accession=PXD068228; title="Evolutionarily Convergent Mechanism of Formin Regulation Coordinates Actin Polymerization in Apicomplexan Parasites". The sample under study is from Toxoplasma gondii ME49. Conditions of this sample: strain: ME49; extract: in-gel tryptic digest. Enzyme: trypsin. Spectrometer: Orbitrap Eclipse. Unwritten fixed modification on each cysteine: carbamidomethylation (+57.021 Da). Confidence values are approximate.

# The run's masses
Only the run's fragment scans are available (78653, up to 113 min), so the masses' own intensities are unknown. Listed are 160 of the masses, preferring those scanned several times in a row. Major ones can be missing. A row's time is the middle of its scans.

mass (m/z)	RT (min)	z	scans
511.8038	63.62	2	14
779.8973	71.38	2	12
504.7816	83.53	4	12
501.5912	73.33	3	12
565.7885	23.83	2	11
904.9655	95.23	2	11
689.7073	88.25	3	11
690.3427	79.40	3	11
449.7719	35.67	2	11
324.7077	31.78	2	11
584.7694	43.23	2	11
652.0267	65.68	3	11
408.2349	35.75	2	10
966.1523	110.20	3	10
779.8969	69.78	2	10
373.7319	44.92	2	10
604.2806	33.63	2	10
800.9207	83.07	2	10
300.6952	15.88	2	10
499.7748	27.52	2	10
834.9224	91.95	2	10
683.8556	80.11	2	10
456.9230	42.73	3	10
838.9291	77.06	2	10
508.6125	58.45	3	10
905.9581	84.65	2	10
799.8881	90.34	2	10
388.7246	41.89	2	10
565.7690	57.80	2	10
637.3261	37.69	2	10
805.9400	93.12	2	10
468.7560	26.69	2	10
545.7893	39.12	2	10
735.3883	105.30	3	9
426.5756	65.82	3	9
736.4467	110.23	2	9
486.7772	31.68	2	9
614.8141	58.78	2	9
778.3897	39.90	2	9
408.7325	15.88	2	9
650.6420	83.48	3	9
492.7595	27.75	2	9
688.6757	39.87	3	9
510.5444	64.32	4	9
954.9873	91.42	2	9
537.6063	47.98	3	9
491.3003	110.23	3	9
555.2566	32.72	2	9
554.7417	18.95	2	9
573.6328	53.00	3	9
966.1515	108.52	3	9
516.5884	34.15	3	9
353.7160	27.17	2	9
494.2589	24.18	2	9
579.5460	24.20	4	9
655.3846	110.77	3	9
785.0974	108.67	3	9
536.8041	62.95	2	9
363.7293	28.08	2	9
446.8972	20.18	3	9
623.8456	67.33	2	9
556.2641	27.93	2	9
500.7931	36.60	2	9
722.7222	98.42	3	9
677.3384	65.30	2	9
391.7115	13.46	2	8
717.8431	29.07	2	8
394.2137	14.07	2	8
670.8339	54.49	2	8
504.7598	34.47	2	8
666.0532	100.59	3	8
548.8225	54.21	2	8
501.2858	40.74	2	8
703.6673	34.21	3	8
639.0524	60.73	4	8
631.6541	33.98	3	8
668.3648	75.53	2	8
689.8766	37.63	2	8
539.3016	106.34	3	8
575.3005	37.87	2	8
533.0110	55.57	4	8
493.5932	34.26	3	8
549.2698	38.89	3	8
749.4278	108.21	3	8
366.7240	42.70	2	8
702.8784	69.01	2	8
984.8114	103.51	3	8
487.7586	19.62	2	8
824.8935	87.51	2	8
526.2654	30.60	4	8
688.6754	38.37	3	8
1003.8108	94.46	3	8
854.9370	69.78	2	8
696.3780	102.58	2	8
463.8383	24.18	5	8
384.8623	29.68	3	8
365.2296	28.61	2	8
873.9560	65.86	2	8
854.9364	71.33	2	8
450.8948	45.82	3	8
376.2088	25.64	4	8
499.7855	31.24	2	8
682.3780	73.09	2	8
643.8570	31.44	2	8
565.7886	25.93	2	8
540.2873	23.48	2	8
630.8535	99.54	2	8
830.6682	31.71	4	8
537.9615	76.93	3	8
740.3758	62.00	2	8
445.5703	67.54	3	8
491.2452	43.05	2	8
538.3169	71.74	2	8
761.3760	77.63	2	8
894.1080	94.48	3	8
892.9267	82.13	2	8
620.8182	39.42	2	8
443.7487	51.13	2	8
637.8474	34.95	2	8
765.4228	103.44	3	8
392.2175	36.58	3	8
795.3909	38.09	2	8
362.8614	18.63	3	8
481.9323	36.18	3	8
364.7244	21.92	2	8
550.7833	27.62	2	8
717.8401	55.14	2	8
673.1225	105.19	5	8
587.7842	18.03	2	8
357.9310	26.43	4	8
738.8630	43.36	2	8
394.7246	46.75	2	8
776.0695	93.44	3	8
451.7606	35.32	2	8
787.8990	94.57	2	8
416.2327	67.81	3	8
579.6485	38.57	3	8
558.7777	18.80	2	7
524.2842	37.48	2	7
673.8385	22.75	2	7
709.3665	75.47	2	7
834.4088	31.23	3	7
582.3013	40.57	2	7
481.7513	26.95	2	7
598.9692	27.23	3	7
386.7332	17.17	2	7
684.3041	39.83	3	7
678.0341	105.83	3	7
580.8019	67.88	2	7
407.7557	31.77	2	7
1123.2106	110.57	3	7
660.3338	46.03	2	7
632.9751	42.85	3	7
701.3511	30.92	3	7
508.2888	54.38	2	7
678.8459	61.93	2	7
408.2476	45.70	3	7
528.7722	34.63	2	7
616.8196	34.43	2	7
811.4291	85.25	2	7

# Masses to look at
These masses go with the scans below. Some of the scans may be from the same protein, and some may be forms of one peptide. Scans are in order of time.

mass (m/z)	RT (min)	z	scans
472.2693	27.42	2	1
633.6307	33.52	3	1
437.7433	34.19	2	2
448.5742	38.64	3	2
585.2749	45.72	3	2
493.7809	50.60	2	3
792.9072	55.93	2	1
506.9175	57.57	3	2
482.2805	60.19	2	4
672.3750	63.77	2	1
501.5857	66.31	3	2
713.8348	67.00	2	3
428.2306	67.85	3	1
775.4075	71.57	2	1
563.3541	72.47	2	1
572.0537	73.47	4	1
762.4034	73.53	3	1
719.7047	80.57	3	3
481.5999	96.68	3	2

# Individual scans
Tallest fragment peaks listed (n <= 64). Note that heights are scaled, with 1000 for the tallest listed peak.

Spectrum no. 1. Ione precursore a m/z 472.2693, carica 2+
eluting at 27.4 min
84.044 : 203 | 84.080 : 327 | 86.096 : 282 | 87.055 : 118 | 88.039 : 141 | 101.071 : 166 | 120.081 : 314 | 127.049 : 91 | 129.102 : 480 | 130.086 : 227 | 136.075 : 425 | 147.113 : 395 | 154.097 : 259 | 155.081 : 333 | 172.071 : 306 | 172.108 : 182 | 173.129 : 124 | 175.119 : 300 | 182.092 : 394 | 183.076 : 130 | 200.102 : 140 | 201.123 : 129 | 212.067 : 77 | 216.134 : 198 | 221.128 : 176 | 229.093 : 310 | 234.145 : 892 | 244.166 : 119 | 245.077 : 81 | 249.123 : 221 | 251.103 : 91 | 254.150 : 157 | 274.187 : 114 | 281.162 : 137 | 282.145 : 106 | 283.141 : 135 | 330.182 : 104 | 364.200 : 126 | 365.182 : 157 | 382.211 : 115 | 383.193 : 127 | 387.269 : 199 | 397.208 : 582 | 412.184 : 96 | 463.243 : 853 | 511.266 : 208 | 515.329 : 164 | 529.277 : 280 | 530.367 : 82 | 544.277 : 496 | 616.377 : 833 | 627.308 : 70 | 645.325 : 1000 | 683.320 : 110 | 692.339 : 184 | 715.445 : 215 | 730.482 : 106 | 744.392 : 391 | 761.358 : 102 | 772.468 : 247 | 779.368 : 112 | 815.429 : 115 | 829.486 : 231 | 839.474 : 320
Fragment assignments:
m/z 84.044: imm Q-NH3
m/z 86.096: imm L/I
m/z 87.055: a1
m/z 101.071: imm Q
m/z 172.071: b2
m/z 175.119: y1
m/z 212.067: b3-NH3
m/z 229.093: b3
m/z 274.187: y2
m/z 387.269: y3
m/z 412.184: b5-NH3
m/z 515.329: y4
m/z 616.377: y5
m/z 715.445: y6
m/z 772.468: y7
m/z 829.486: y8
Rank 1: NGGVTQLVR [high, 99%]
Source protein: ARM repeats containing protein (TGME49_261440, A0A125YNN5)
Probable co-eluting peptide: QAVTFYSK (2+), giving y1 147.113, b2 200.102, y2 234.145, y3 397.208, y4 544.277, y5 645.325, y6 744.392, y7 815.429

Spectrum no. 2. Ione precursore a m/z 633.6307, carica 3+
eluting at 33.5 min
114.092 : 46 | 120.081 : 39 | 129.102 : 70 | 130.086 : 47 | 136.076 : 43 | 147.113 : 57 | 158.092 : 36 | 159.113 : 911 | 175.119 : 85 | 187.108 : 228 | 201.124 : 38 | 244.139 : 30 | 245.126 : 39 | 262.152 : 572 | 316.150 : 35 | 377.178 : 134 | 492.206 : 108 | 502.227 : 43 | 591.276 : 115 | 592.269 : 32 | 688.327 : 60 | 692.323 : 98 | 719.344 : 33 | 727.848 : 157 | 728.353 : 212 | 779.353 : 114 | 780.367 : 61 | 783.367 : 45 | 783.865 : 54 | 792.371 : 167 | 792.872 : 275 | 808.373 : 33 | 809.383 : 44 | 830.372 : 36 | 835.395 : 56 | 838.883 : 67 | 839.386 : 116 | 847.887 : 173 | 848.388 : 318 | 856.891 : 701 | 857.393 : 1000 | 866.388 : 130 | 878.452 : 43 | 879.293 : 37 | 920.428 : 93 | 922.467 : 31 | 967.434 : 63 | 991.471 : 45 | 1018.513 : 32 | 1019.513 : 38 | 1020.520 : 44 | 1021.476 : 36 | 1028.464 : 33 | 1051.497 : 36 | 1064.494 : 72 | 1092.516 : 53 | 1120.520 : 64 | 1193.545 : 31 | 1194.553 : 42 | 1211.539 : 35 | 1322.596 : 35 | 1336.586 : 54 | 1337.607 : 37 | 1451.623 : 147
Fragment assignments:
m/z 120.081: imm F
m/z 158.092: y1-NH3
m/z 159.113: a2
m/z 175.119: y1
m/z 187.108: b2
m/z 201.124: internal TV
m/z 244.139: y2-H2O
m/z 245.126: y2-NH3
m/z 262.152: y2
m/z 316.150: b3
m/z 377.178: y3
m/z 492.206: y4
m/z 502.227: internal EESR
m/z 591.276: y5
m/z 688.327: b6
m/z 692.323: y6
m/z 727.848: y13²⁺
m/z 728.353: y13²⁺ isotope
m/z 779.353: y7
m/z 783.367: y14-H2O²⁺
m/z 783.865: y14-H2O²⁺ isotope
m/z 792.371: y14²⁺
m/z 792.872: y14²⁺ isotope
m/z 835.395: b7
m/z 847.887: y15-H2O²⁺
m/z 848.388: y15-H2O²⁺ isotope
m/z 856.891: y15²⁺
m/z 857.393: y15²⁺ isotope
m/z 866.388: y8
m/z 967.434: y9
m/z 1064.494: y10
m/z 1120.520: b10
m/z 1193.545: y11-H2O
m/z 1194.553: y11-H2O isotope
Rank 1: SVEESRFPTSSTVDDSR [high, 99%]
Source protein: Clu domain-containing protein (TGME49_240380, S8F7I2)

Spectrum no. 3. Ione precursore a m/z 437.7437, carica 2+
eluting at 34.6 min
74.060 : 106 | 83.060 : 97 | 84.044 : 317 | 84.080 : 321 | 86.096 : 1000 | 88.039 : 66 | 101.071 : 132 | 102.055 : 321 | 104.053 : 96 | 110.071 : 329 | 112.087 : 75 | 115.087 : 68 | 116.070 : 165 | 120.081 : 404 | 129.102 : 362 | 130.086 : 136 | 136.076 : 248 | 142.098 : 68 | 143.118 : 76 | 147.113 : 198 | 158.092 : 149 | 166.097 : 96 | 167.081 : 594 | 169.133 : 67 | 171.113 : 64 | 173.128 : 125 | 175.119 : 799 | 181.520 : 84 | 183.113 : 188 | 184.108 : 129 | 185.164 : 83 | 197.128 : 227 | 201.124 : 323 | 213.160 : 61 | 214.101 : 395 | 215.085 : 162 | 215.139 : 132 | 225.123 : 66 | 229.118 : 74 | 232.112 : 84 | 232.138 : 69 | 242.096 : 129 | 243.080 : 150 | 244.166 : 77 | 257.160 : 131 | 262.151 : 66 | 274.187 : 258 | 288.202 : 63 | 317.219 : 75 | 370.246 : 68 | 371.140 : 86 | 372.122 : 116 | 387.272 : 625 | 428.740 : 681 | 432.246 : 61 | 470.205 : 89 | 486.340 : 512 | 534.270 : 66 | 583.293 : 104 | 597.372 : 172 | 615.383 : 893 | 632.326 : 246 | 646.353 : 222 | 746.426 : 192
Fragment assignments:
m/z 84.044: imm E-H2O
m/z 86.096: imm L/I
m/z 101.071: a1
m/z 102.055: imm E
m/z 104.053: imm M
m/z 112.087: imm R-NH3
m/z 158.092: y1-NH3
m/z 175.119: y1
m/z 185.164: internal VL-CO
m/z 201.124: internal EV-CO
m/z 213.160: internal VL
m/z 229.118: internal EV
m/z 232.112: a2
m/z 242.096: b2-H2O
m/z 243.080: b2-NH3
m/z 257.160: y2-NH3
m/z 274.187: y2
m/z 370.246: y3-NH3
m/z 371.140: b3-H2O
m/z 372.122: b3-NH3
m/z 387.272: y3
m/z 428.740: precursor-H2O²⁺
m/z 470.205: b4-H2O
m/z 486.340: y4
m/z 583.293: b5-H2O
m/z 597.372: y5-H2O
m/z 615.383: y5
m/z 746.426: y6
Rank 1: QMEVLVR [high, 99%]
Source protein: Clu domain-containing protein (TGME49_240380, S8F7I2)

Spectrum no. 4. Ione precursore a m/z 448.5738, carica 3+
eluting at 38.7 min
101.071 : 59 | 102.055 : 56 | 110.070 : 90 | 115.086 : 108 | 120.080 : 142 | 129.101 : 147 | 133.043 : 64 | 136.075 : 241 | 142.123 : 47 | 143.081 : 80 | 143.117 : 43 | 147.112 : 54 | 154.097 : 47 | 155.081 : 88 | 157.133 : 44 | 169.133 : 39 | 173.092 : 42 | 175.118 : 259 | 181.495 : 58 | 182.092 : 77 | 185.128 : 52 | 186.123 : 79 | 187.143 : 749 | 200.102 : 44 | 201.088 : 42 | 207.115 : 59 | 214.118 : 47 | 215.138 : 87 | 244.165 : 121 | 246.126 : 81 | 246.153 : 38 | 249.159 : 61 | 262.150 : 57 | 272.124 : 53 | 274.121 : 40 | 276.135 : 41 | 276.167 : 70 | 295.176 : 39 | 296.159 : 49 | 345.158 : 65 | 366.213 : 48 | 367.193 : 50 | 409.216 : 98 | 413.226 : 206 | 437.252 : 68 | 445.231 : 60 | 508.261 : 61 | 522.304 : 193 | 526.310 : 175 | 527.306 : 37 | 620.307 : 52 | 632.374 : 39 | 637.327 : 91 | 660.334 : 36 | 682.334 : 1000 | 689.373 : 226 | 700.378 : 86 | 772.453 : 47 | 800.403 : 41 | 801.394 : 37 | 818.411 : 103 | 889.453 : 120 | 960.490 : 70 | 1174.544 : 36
Fragment assignments:
m/z 101.071: a1
m/z 102.055: imm E
m/z 110.070: imm H
m/z 136.075: imm Y
m/z 175.118: y1
m/z 182.092: b2-H2O
m/z 200.102: b2
m/z 207.115: y3²⁺
m/z 214.118: internal AAA
m/z 272.124: internal AAE
m/z 276.167: y2
m/z 295.176: b3-H2O
m/z 296.159: b3-NH3
m/z 366.213: b4-H2O
m/z 367.193: b4-NH3
m/z 413.226: y3
m/z 437.252: b5-H2O
m/z 445.231: y7²⁺
m/z 526.310: y4
m/z 637.327: b7-H2O
m/z 689.373: y5
m/z 800.403: b8-H2O
m/z 801.394: y6-NH3
m/z 818.411: b8
m/z 889.453: y7
m/z 960.490: y8
Rank 1: QAIAAAEYIHTR [high, 99%]
Source protein: Clu domain-containing protein (TGME49_240380, S8F7I2)

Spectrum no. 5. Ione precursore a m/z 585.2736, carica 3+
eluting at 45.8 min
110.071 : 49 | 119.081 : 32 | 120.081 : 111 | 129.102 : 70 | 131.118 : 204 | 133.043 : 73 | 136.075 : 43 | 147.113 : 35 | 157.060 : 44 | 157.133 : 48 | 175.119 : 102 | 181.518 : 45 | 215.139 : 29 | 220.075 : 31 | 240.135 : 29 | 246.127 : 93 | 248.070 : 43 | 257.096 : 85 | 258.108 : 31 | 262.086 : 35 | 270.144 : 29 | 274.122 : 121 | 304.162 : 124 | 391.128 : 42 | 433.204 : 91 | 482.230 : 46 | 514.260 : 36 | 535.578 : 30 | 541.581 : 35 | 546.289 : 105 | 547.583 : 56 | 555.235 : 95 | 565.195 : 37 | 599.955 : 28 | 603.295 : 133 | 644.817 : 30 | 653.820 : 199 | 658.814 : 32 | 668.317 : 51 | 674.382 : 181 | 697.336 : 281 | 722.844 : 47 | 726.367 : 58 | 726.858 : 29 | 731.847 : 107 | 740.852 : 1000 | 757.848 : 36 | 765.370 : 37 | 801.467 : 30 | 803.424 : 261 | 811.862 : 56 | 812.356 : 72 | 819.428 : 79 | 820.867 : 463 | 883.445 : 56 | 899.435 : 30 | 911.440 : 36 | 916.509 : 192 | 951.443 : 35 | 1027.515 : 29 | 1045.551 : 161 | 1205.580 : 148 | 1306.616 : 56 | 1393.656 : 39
Fragment assignments:
m/z 133.043: imm C(cam)
m/z 175.119: y1
m/z 220.075: internal CS-CO
m/z 246.127: a2
m/z 248.070: internal CS
m/z 262.086: internal TC
m/z 274.122: b2
m/z 304.162: y2
m/z 391.128: internal TCE
m/z 433.204: y3
m/z 546.289: y4
m/z 547.583: y13³⁺
m/z 603.295: y9²⁺
m/z 644.817: y10-H2O²⁺
m/z 653.820: y10²⁺
m/z 674.382: y5
m/z 697.336: y11²⁺
m/z 731.847: y12-H2O²⁺
m/z 740.852: y12²⁺
m/z 803.424: y6
m/z 811.862: y13-H2O²⁺
m/z 812.356: y13-NH3²⁺
m/z 820.867: y13²⁺
m/z 916.509: y7
m/z 1045.551: y8
m/z 1205.580: y9
m/z 1393.656: y11
Rank 1: LCSSTCEIEKLEER [high, 99%]
Source protein: ARM repeats containing protein (TGME49_261440, A0A125YNN5)

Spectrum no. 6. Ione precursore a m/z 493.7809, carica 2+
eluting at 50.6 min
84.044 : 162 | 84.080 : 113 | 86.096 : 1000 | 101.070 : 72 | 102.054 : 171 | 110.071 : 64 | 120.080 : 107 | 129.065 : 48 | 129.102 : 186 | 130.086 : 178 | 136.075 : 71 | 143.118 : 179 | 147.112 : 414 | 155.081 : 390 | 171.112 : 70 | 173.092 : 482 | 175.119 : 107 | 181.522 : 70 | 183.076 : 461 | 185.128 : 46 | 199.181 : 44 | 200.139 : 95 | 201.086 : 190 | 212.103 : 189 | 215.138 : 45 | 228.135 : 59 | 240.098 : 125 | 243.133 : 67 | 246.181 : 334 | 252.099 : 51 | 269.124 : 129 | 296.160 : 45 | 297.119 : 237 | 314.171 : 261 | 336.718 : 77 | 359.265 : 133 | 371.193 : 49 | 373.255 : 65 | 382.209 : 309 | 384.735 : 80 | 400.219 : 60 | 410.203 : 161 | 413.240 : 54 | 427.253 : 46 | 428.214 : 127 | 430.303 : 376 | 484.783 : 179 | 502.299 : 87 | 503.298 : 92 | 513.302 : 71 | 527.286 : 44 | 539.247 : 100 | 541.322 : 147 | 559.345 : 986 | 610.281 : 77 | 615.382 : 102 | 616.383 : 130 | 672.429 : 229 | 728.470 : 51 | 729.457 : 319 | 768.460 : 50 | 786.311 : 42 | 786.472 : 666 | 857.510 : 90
Fragment assignments:
m/z 84.044: imm E-H2O
m/z 84.080: imm K-NH3
m/z 86.096: imm L/I
m/z 101.070: internal AG-CO
m/z 102.054: a1
m/z 129.065: internal AG
m/z 129.102: y1-H2O
m/z 130.086: y1-NH3
m/z 143.118: internal GI-CO
m/z 147.112: y1
m/z 171.112: internal GI
m/z 173.092: a2
m/z 183.076: b2-H2O
m/z 185.128: internal AL
m/z 201.086: b2
m/z 215.138: internal IE-CO
m/z 228.135: internal GGI
m/z 240.098: b3-H2O
m/z 243.133: internal IE
m/z 246.181: y2
m/z 296.160: internal IEA-H2O
m/z 297.119: b4-H2O
m/z 314.171: internal IEA
m/z 336.718: y6²⁺
m/z 359.265: y3
m/z 371.193: internal GIEA
m/z 384.735: y8-H2O²⁺
m/z 400.219: a5
m/z 410.203: b5-H2O
m/z 413.240: internal EALV
m/z 427.253: internal IEAL
m/z 428.214: b5
m/z 430.303: y4
m/z 539.247: b6-H2O
m/z 559.345: y5
m/z 610.281: b7-H2O
m/z 672.429: y6
m/z 729.457: y7
m/z 768.460: y8-H2O
m/z 786.472: y8
m/z 857.510: y9
Rank 1: EAGGIEALVK [high, 99%]
Source protein: ARM repeats containing protein (TGME49_261440, A0A125YNN5)

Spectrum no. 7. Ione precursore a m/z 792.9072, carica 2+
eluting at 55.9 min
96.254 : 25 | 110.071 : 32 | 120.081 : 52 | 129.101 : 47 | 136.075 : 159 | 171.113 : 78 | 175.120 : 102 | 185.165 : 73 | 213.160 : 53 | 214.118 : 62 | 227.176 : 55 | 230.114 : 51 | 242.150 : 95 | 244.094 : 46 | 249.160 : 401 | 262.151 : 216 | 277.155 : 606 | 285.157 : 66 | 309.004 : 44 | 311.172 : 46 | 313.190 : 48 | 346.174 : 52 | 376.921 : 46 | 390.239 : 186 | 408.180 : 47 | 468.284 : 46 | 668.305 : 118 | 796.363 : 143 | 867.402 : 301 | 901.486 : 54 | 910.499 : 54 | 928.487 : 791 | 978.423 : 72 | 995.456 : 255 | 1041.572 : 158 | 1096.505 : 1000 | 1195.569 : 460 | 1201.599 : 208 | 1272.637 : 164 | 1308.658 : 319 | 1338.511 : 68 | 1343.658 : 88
Fragment assignments:
m/z 136.075: imm Y
m/z 175.120: y1
m/z 185.165: internal LV-CO
m/z 213.160: internal LV
m/z 227.176: internal LL
m/z 230.114: internal TQ
m/z 244.094: internal QD
m/z 249.160: a2
m/z 262.151: y2
m/z 277.155: b2
m/z 390.239: b3
m/z 668.305: y5
m/z 796.363: y6
m/z 867.402: y7
m/z 978.423: y8-NH3
m/z 995.456: y8
m/z 1096.505: y9
m/z 1195.569: y10
m/z 1308.658: y11
Rank 1: YLLVTQAQYQDSR [high, 99%]
Source protein: Clu domain-containing protein (TGME49_240380, S8F7I2)

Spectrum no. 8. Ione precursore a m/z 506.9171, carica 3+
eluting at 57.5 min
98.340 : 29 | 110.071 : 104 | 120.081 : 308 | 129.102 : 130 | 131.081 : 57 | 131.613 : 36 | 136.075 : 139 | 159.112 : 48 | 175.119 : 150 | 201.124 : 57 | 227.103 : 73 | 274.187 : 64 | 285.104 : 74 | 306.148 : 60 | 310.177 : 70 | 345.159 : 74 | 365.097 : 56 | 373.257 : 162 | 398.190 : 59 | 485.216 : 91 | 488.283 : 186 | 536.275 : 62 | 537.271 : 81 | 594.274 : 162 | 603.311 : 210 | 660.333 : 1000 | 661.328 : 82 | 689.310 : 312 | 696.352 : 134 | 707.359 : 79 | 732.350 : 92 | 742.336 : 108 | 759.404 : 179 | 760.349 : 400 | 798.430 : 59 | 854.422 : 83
Fragment assignments:
m/z 110.071: imm H
m/z 120.081: imm F
m/z 175.119: y1
m/z 201.124: internal LS
m/z 274.187: y2
m/z 285.104: b2
m/z 345.159: b6²⁺
m/z 373.257: y3
m/z 398.190: b3
m/z 485.216: b4
m/z 488.283: y4
m/z 603.311: y5
m/z 660.333: y6
m/z 689.310: b6
m/z 696.352: b7-CH4SO
m/z 732.350: a7
m/z 742.336: b7-H2O
m/z 759.404: y7
m/z 760.349: b7
Rank 1: HM[+15.9949]LSFGAVGDDVVR [high, 99%]
Source protein: ARM repeats containing protein (TGME49_261440, A0A125YNN5)

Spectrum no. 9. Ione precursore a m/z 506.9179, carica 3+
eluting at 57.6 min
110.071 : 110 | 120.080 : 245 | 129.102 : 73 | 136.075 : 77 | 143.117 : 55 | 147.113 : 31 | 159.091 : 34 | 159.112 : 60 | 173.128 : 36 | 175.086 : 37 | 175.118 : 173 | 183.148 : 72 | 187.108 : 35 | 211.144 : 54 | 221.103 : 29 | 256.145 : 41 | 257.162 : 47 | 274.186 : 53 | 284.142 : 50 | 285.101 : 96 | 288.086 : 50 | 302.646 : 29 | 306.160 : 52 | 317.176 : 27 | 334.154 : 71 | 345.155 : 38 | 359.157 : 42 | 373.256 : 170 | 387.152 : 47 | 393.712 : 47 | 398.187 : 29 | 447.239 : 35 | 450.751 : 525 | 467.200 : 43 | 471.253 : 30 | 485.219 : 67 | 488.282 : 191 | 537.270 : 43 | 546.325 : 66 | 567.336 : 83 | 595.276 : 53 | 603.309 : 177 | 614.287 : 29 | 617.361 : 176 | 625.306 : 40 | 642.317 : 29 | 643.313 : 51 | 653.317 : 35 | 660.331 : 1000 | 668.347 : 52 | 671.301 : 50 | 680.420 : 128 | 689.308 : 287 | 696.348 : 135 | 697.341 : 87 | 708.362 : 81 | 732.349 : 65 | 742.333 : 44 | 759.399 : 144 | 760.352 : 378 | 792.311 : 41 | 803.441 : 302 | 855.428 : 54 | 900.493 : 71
The same precursor as scan 8 and at about the same time. The peaks in common include scan 8's b7, y1, y2, y3, y4, y5, y6 and y7.
Fragment assignments:
m/z 110.071: imm H
m/z 120.080: imm F
m/z 175.118: y1
m/z 221.103: b2-CH4SO
m/z 257.162: y2-NH3
m/z 274.186: y2
m/z 285.101: b2
m/z 345.155: b6²⁺
m/z 373.256: y3
m/z 387.152: internal VGDD
m/z 398.187: b3
m/z 471.253: y4-NH3
m/z 485.219: b4
m/z 488.282: y4
m/z 603.309: y5
m/z 625.306: b6-CH4SO
m/z 642.317: y6-H2O
m/z 660.331: y6
m/z 671.301: b6-H2O
m/z 689.308: b6
m/z 696.348: b7-CH4SO
m/z 732.349: a7
m/z 742.333: b7-H2O
m/z 759.399: y7
m/z 760.352: b7
Rank 1: HM[+15.9949]LSFGAVGDDVVR [high, 99%]
Source protein: ARM repeats containing protein (TGME49_261440, A0A125YNN5)

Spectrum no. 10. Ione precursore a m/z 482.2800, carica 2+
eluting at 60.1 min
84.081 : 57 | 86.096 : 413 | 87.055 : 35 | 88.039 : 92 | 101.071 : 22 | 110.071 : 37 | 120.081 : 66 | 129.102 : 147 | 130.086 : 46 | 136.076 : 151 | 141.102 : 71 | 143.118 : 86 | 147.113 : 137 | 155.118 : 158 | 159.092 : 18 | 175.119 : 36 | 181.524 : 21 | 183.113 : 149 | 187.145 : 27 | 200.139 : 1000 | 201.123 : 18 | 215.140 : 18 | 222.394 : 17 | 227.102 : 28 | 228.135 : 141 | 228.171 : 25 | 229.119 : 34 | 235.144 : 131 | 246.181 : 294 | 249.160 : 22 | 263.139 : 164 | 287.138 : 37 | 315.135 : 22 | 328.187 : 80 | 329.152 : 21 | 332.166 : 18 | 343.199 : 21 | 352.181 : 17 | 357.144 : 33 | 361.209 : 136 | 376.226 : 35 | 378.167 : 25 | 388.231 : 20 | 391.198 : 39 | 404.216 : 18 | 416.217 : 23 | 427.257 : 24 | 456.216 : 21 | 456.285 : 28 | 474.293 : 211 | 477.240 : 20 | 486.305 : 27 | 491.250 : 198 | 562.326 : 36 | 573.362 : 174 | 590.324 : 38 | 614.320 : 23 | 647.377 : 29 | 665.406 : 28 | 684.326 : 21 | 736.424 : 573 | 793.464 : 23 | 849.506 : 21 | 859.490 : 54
Fragment assignments:
m/z 84.081: imm K-NH3
m/z 86.096: imm L/I
m/z 87.055: a1
m/z 88.039: imm D
m/z 129.102: y1-H2O
m/z 130.086: y1-NH3
m/z 136.076: imm Y
m/z 147.113: y1
m/z 200.139: a2
m/z 201.123: internal LD-CO
m/z 228.135: b2
m/z 228.171: y2-H2O
m/z 229.119: internal LD
m/z 235.144: internal YV-CO
m/z 246.181: y2
m/z 263.139: internal YV
m/z 328.187: internal VLD
m/z 343.199: y3-H2O
m/z 361.209: y3
m/z 376.226: internal IYV
m/z 391.198: b3
m/z 427.257: internal VLDV
m/z 456.285: y4-H2O
m/z 474.293: y4
m/z 491.250: internal YVLD
m/z 573.362: y5
m/z 736.424: y6
m/z 849.506: y7
Rank 1: NIYVLDVK [high, 99%]
Source protein: ARM repeats containing protein (TGME49_261440, A0A125YNN5)

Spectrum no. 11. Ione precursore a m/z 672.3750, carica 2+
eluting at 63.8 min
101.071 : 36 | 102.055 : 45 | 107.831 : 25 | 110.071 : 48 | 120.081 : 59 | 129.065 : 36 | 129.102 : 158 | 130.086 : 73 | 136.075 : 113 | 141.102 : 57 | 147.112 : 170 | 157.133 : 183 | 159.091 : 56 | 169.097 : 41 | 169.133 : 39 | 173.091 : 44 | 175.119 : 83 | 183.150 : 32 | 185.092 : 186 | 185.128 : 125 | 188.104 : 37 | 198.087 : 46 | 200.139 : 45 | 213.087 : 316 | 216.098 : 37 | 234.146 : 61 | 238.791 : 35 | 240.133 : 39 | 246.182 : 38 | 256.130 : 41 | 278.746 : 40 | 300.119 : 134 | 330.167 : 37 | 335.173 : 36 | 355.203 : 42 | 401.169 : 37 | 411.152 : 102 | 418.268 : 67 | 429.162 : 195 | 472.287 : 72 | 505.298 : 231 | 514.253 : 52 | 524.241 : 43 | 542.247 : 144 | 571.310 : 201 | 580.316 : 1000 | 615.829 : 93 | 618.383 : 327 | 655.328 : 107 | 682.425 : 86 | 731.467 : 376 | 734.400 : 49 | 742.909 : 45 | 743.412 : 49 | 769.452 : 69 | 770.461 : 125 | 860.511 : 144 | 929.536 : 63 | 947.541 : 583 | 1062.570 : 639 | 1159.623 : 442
Fragment assignments:
m/z 102.055: imm E
m/z 129.102: y1-H2O
m/z 130.086: y1-NH3
m/z 141.102: internal AP-CO
m/z 147.112: y1
m/z 157.133: a2
m/z 169.097: internal AP
m/z 173.091: internal TA
m/z 185.092: internal PD-CO
m/z 185.128: b2
m/z 213.087: internal PD
m/z 246.182: y2
m/z 300.119: internal PDS
m/z 330.167: internal SEI
m/z 418.268: y4
m/z 429.162: internal PDSE
m/z 505.298: y5
m/z 542.247: internal PDSEI
m/z 571.310: y11-H2O²⁺
m/z 580.316: y11²⁺
m/z 615.829: y12²⁺
m/z 618.383: y6
m/z 655.328: internal PDSEIL
m/z 731.467: y7
m/z 860.511: y8
m/z 929.536: y9-H2O
m/z 947.541: y9
m/z 1062.570: y10
m/z 1159.623: y11
Rank 1: IAPDSEILSTAVK [high, 99%]
Source protein: Clu domain-containing protein (TGME49_240380, S8F7I2)

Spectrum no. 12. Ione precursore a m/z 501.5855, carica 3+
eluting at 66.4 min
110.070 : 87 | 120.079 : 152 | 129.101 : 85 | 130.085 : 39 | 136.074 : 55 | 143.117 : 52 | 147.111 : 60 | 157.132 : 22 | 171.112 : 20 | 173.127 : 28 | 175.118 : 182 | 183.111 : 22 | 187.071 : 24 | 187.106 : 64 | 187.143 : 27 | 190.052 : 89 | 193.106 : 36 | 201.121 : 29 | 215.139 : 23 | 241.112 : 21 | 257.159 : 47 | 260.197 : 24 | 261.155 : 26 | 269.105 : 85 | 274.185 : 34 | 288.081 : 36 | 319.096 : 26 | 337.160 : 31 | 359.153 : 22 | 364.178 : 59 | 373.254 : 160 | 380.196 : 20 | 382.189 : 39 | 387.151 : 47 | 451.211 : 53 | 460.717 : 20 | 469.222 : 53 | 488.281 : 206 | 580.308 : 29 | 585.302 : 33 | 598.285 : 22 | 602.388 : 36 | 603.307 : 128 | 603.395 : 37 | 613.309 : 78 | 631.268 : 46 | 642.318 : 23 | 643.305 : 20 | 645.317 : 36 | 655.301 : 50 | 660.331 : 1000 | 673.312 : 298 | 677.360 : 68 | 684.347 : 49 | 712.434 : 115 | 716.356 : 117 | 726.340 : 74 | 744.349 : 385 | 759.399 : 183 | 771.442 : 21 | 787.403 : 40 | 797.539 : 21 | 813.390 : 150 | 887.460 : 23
Compared with scan 8, this peptide measures about 15.99 Da lighter. Shared peaks include that scan's y1, y2, y3, y4, y5, y6 and y7. Moved by the same mass, divided by the ion's charge: scan 8's b2 to 269.105, b3 to 382.189, b4 to 469.222, b6 to 673.312, b6²⁺ to 337.160.
Fragment assignments:
m/z 110.070: imm H
m/z 120.079: imm F
m/z 143.117: internal AV-CO
m/z 171.112: internal AV
m/z 173.127: internal LS-CO
m/z 175.118: y1
m/z 183.111: internal LS-H2O
m/z 201.121: internal LS
m/z 241.112: a2
m/z 257.159: y2-NH3
m/z 269.105: b2
m/z 274.185: y2
m/z 288.081: internal GDD
m/z 337.160: b6²⁺
m/z 364.178: b3-H2O
m/z 373.254: y3
m/z 380.196: y7²⁺
m/z 382.189: b3
m/z 387.151: internal VGDD
m/z 451.211: b4-H2O
m/z 469.222: b4
m/z 488.281: y4
m/z 585.302: y5-H2O
m/z 598.285: b5-H2O
m/z 603.307: y5
m/z 642.318: y6-H2O
m/z 643.305: y6-NH3
m/z 645.317: a6
m/z 655.301: b6-H2O
m/z 660.331: y6
m/z 673.312: b6
m/z 716.356: a7
m/z 726.340: b7-H2O
m/z 744.349: b7
m/z 759.399: y7
m/z 887.460: y9
Rank 1: HMLSFGAVGDDVVR [high, 99%]
Source protein: ARM repeats containing protein (TGME49_261440, A0A125YNN5)

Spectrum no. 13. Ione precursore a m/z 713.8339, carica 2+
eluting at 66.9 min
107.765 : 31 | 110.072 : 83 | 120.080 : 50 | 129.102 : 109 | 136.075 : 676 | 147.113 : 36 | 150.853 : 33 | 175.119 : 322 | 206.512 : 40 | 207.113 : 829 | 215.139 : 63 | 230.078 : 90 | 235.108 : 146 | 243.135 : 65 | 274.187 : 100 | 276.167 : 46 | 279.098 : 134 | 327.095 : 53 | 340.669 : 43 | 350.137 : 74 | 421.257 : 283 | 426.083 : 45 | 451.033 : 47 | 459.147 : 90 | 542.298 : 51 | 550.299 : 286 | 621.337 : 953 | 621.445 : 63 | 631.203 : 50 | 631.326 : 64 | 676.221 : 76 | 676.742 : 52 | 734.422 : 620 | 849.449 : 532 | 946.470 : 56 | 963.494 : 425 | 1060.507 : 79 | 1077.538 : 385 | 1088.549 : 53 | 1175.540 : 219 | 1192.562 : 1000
Fragment assignments:
m/z 120.080: imm F
m/z 136.075: imm Y
m/z 175.119: y1
m/z 207.113: a2
m/z 230.078: internal DN
m/z 235.108: b2
m/z 274.187: y2
m/z 279.098: internal YD
m/z 350.137: b3
m/z 421.257: y3
m/z 459.147: internal DNND
m/z 550.299: y4
m/z 621.337: y5
m/z 676.221: b6-NH3
m/z 734.422: y6
m/z 849.449: y7
m/z 946.470: y8-NH3
m/z 963.494: y8
m/z 1060.507: y9-NH3
m/z 1077.538: y9
m/z 1175.540: y10-NH3
m/z 1192.562: y10
Rank 1: AYDNNDIAEFVR [high, 99%]
Source protein: ARM repeats containing protein (TGME49_261440, A0A125YNN5)

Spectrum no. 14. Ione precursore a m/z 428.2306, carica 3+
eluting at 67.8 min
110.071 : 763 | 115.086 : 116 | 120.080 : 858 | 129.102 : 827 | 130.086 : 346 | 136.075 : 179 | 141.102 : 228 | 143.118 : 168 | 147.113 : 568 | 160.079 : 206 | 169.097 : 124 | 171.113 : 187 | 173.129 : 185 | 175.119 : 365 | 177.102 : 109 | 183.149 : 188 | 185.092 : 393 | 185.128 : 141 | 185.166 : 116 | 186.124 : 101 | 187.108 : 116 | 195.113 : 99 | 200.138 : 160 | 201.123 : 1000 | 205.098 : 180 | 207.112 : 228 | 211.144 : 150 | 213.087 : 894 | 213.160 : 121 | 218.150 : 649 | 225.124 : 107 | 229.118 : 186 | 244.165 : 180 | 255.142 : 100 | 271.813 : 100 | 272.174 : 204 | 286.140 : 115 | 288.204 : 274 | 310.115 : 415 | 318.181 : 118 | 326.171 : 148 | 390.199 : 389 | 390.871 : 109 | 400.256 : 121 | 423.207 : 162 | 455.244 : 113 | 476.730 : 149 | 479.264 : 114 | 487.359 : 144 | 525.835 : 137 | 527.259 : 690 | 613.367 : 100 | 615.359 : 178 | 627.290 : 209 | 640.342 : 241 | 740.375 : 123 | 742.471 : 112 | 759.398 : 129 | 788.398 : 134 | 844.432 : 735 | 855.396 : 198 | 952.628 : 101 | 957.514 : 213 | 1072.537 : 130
Fragment assignments:
m/z 110.071: imm H
m/z 120.080: imm F
m/z 129.102: y1-H2O
m/z 130.086: y1-NH3
m/z 143.118: internal IG-CO
m/z 147.113: y1
m/z 171.113: internal IG
m/z 177.102: internal GF-CO
m/z 183.149: a2
m/z 185.092: internal PD-CO
m/z 200.138: y2-H2O
m/z 201.123: y2-NH3
m/z 205.098: internal GF
m/z 211.144: b2
m/z 213.087: internal PD
m/z 218.150: y2
m/z 229.118: internal DI
m/z 286.140: internal DIG
m/z 310.115: internal HGD
m/z 318.181: internal IGF
m/z 326.171: b3
m/z 390.199: y4
m/z 455.244: internal GFLH
m/z 479.264: y9²⁺
m/z 527.259: y5
m/z 640.342: y6
m/z 844.432: y8
m/z 957.514: y9
m/z 1072.537: y10
Rank 1: LPDIGFLHGDAK [high, 99%]
Source protein: Clu domain-containing protein (TGME49_240380, S8F7I2)

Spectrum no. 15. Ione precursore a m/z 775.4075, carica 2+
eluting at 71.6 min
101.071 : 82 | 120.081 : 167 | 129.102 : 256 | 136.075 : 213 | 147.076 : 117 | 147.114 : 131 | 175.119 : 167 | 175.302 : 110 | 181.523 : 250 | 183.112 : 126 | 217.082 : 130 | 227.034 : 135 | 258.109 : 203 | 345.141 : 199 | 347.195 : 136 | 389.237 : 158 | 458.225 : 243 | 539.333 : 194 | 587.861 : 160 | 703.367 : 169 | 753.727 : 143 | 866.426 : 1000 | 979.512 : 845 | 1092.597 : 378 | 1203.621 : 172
Fragment assignments:
m/z 101.071: imm Q
m/z 129.102: y1-H2O
m/z 136.075: imm Y
m/z 147.114: y1
m/z 183.112: b2-H2O
m/z 217.082: internal SE
m/z 258.109: internal EQ
m/z 345.141: internal SEQ
m/z 389.237: y3
m/z 458.225: b4
m/z 703.367: y6
m/z 866.426: y7
m/z 979.512: y8
m/z 1092.597: y9
m/z 1203.621: y10-NH3
Rank 1: LSEQLIYQDALEK [high, 99%]
Source protein: Clu domain-containing protein (TGME49_240380, S8F7I2)

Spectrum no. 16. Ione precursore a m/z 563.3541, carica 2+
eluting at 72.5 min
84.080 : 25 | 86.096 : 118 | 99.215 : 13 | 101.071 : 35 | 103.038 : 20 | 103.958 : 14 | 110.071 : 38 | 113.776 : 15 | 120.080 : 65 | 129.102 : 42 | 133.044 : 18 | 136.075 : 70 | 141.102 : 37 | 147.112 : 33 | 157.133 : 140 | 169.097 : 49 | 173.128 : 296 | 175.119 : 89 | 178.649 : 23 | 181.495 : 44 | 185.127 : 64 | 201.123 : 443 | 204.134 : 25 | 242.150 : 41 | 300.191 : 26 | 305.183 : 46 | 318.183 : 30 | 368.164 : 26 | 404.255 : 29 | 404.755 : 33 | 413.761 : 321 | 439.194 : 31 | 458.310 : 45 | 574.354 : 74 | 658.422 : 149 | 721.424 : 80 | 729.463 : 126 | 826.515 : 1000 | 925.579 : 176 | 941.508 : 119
Fragment assignments:
m/z 86.096: imm L/I
m/z 141.102: internal PA-CO
m/z 169.097: internal PA
m/z 173.128: a2
m/z 175.119: y1
m/z 201.123: b2
m/z 300.191: b3
m/z 404.755: y8-H2O²⁺
m/z 413.761: y8²⁺
m/z 458.310: y4
m/z 658.422: y6
m/z 729.463: y7
m/z 826.515: y8
m/z 925.579: y9
Rank 1: TVVPASLGIIR [high, 99%]
Source protein: Clu domain-containing protein (TGME49_240380, S8F7I2)

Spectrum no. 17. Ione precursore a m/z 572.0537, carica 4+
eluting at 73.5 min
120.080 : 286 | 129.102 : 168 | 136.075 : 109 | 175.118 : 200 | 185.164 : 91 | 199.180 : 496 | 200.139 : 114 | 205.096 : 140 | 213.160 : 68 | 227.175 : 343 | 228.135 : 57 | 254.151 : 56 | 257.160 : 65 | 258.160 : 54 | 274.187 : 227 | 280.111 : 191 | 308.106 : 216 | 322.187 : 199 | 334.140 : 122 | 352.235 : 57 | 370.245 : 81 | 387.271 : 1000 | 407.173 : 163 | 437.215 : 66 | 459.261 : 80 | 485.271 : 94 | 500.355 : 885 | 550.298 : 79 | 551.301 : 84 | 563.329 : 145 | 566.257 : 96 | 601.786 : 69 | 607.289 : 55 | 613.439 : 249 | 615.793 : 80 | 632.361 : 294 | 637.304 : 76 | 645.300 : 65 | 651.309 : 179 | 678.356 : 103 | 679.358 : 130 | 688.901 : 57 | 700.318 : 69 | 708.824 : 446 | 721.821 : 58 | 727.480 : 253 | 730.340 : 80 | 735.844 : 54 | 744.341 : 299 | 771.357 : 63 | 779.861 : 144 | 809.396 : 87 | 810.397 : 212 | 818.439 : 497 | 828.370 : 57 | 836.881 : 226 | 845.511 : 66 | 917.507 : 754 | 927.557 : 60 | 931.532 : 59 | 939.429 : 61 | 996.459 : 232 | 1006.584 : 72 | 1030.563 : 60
Fragment assignments:
m/z 175.118: y1
m/z 185.164: internal LV-CO
m/z 199.180: internal LL-CO
m/z 200.139: internal NL-CO
m/z 213.160: internal LV
m/z 227.175: internal LL
m/z 228.135: internal NL
m/z 257.160: y2-NH3
m/z 274.187: y2
m/z 352.235: b3-H2O
m/z 370.245: b3
m/z 387.271: y3
m/z 485.271: b4
m/z 500.355: y4
m/z 566.257: b9²⁺
m/z 613.439: y5
m/z 615.793: b10²⁺
m/z 645.300: b5
m/z 651.309: b11²⁺
m/z 708.824: b12²⁺
m/z 727.480: y6
m/z 744.341: b13²⁺
m/z 779.861: b14²⁺
m/z 828.370: b15-NH3²⁺
m/z 836.881: b15²⁺
Rank 1: KLQDCKDQDVADAANLLLVR [high, 99%]
Source protein: ARM repeats containing protein (TGME49_261440, A0A125YNN5)

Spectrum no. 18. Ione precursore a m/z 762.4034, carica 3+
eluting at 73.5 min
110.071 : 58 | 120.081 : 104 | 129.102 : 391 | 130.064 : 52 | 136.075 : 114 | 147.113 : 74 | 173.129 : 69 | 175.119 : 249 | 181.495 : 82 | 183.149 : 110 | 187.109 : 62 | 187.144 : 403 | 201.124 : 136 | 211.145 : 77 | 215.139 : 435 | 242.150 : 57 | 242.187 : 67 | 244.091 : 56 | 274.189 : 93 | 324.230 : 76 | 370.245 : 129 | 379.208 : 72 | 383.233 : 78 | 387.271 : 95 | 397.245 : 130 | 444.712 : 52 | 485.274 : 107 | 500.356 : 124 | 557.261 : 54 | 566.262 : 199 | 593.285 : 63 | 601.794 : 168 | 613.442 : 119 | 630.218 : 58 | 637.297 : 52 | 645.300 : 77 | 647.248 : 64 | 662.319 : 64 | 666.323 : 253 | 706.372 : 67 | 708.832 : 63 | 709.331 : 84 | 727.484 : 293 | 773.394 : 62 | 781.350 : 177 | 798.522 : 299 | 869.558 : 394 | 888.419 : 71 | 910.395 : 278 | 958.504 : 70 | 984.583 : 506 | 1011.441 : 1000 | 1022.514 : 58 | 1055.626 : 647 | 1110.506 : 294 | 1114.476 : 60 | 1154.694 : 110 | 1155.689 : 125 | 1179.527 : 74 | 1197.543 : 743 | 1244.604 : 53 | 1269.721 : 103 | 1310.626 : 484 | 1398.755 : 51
Same neutral mass as scan 17, in a different charge state and at about the same time. Shared peaks include scan 17's b9²⁺, b12²⁺, y1, y2, y3, y4, y5 and y6.
Fragment assignments:
m/z 175.119: y1
m/z 242.187: b2
m/z 274.189: y2
m/z 370.245: b3
m/z 387.271: y3
m/z 444.712: b7²⁺
m/z 485.274: b4
m/z 500.356: y4
m/z 557.261: b9-H2O²⁺
m/z 566.262: b9²⁺
m/z 613.442: y5
m/z 645.300: b5
m/z 708.832: b12²⁺
m/z 709.331: b12²⁺ isotope
m/z 727.484: y6
m/z 773.394: b6
m/z 798.522: y7
m/z 869.558: y8
m/z 888.419: b7
m/z 984.583: y9
m/z 1022.514: y18²⁺
m/z 1055.626: y10
m/z 1114.476: b9-NH3
m/z 1154.694: y11
m/z 1155.689: y11 isotope
m/z 1269.721: y12
Rank 1: KLQDCKDQDVADAANLLLVR [high, 99%]
Source protein: ARM repeats containing protein (TGME49_261440, A0A125YNN5)
Probable co-eluting peptide: TLLSVTEDSAEGFR (2+), giving b2 215.139, y3 379.208, y6 666.323, y7 781.350, y8 910.395, y9 1011.441, y10 1110.506, y11 1197.543, y12 1310.626

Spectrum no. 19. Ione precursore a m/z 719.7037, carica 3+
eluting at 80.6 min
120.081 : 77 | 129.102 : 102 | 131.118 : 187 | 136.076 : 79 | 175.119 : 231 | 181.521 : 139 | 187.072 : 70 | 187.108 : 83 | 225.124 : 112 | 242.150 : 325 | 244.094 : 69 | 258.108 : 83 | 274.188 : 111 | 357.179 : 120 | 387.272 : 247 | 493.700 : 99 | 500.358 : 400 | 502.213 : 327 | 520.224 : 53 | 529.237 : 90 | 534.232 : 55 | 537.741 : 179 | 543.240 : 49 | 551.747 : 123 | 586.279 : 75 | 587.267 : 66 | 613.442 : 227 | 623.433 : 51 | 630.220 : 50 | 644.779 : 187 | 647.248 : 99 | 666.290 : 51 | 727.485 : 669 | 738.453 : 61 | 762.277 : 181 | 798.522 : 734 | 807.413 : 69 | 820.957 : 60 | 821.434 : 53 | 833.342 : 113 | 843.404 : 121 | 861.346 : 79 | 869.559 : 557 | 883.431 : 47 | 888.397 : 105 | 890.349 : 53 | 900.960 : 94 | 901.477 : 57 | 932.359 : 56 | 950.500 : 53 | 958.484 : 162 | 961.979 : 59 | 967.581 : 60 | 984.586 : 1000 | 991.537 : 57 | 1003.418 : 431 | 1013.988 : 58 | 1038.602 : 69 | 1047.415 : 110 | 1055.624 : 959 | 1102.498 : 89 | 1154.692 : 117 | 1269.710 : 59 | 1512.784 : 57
Compared with scan 17, this peptide measures about 128.10 Da lighter. Shared peaks include scan 17's y1, y2, y3, y4, y5 and y6. Moved by the same mass, divided by the ion's charge: that scan's b3 to 242.150 (b2 here), b4 to 357.179 (b3 here), b9²⁺ to 502.213 (b8²⁺ here), b10²⁺ to 551.747 (b9²⁺ here), b11²⁺ to 587.267 (b10²⁺ here).
Fragment assignments:
m/z 175.119: y1
m/z 187.072: internal AD
m/z 225.124: b2-NH3
m/z 242.150: b2
m/z 244.094: internal QD
m/z 258.108: internal ADA
m/z 274.188: y2
m/z 357.179: b3
m/z 387.272: y3
m/z 493.700: b8-NH3²⁺
m/z 500.358: y4
m/z 502.213: b8²⁺
m/z 551.747: b9²⁺
m/z 587.267: b10²⁺
m/z 613.442: y5
m/z 644.779: b11²⁺
m/z 727.485: y6
m/z 798.522: y7
m/z 820.957: y15²⁺
m/z 869.559: y8
m/z 888.397: b7
m/z 958.484: y17²⁺
m/z 984.586: y9
m/z 1003.418: b8
m/z 1038.602: y10-NH3
m/z 1055.624: y10
m/z 1154.692: y11
m/z 1269.710: y12
Rank 1: LQDCKDQDVADAANLLLVR [high, 99%]
Source protein: ARM repeats containing protein (TGME49_261440, A0A125YNN5)

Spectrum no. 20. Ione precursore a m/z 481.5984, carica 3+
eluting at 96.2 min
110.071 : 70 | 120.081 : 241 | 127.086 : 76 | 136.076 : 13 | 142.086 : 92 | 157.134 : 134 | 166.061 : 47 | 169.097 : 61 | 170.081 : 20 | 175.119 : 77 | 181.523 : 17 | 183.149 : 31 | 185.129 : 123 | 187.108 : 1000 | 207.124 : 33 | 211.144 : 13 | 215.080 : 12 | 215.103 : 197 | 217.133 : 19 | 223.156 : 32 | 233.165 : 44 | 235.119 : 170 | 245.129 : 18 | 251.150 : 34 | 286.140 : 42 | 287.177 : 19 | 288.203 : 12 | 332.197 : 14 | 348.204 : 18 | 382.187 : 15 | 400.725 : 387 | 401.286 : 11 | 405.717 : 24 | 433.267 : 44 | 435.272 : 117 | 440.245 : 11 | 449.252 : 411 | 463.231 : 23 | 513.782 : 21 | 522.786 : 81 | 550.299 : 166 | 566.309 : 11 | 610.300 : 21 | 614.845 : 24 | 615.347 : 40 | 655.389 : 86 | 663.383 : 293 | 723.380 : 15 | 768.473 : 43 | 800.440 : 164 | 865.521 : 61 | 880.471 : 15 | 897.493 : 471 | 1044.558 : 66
Fragment assignments:
m/z 110.071: imm H
m/z 120.081: imm F
m/z 157.134: internal AL-CO
m/z 175.119: y1
m/z 185.129: internal AL
m/z 187.108: a2
m/z 207.124: internal PH-CO
m/z 215.103: b2
m/z 217.133: internal FP-CO
m/z 223.156: internal HI-CO
m/z 235.119: internal PH
m/z 245.129: internal FP
m/z 251.150: internal HI
m/z 286.140: b3
m/z 288.203: y2
m/z 332.197: y5²⁺
m/z 348.204: internal PHI
m/z 382.187: internal FPH
m/z 400.725: y6²⁺
m/z 435.272: y3
m/z 440.245: y7-H2O²⁺
m/z 449.252: y7²⁺
m/z 463.231: internal PHID
m/z 513.782: y8-H2O²⁺
m/z 522.786: y8²⁺
m/z 550.299: y4
m/z 610.300: internal PHIDF
m/z 614.845: y10²⁺
m/z 663.383: y5
m/z 723.380: internal PHIDFI
m/z 800.440: y6
m/z 880.471: y7-NH3
m/z 897.493: y7
m/z 1044.558: y8
Rank 1: DVALFPHIDFIR [high, 99%]
Source protein: Clu domain-containing protein (TGME49_240380, S8F7I2)

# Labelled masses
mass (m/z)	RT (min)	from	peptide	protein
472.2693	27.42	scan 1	NGGVTQLVR	ARM repeats containing protein (A0A125YNN5)
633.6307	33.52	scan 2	SVEESRFPTSSTVDDSR	Clu domain-containing protein (S8F7I2)
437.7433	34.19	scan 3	QMEVLVR	Clu domain-containing protein (S8F7I2)
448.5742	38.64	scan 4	QAIAAAEYIHTR	Clu domain-containing protein (S8F7I2)
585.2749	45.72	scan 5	LCSSTCEIEKLEER	ARM repeats containing protein (A0A125YNN5)
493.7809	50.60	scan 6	EAGGIEALVK	ARM repeats containing protein (A0A125YNN5)
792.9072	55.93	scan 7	YLLVTQAQYQDSR	Clu domain-containing protein (S8F7I2)
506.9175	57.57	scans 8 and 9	HM[+15.9949]LSFGAVGDDVVR	ARM repeats containing protein (A0A125YNN5)
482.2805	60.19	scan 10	NIYVLDVK	ARM repeats containing protein (A0A125YNN5)
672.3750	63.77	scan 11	IAPDSEILSTAVK	Clu domain-containing protein (S8F7I2)
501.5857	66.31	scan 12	HMLSFGAVGDDVVR	ARM repeats containing protein (A0A125YNN5)
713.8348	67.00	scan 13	AYDNNDIAEFVR	ARM repeats containing protein (A0A125YNN5)
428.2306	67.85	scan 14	LPDIGFLHGDAK	Clu domain-containing protein (S8F7I2)
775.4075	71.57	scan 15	LSEQLIYQDALEK	Clu domain-containing protein (S8F7I2)
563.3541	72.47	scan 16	TVVPASLGIIR	Clu domain-containing protein (S8F7I2)
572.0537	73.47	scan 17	KLQDCKDQDVADAANLLLVR	ARM repeats containing protein (A0A125YNN5)
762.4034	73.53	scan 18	KLQDCKDQDVADAANLLLVR	ARM repeats containing protein (A0A125YNN5)
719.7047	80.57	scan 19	LQDCKDQDVADAANLLLVR	ARM repeats containing protein (A0A125YNN5)
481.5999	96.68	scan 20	DVALFPHIDFIR	Clu domain-containing protein (S8F7I2)

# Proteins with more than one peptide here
- Scans 1, 5, 6, 8, 9, 10, 12, 13, 17, 18 and 19: 8 peptides of ARM repeats containing protein (TGME49_261440, A0A125YNN5). These scans cover residues 30-43, 47-72, 109-118, 179-186, 194-202 and 252-271 of its 274 residues.
- Scans 2, 3, 4, 7, 11, 14, 15, 16 and 20: 9 peptides of Clu domain-containing protein (TGME49_240380, S8F7I2). These scans cover residues 3752-3758, 3870-3881, 3898-3914, 4013-4023, 4190-4213, 4474-4486, 4608-4620 and 4835-4847 of its 4956 residues.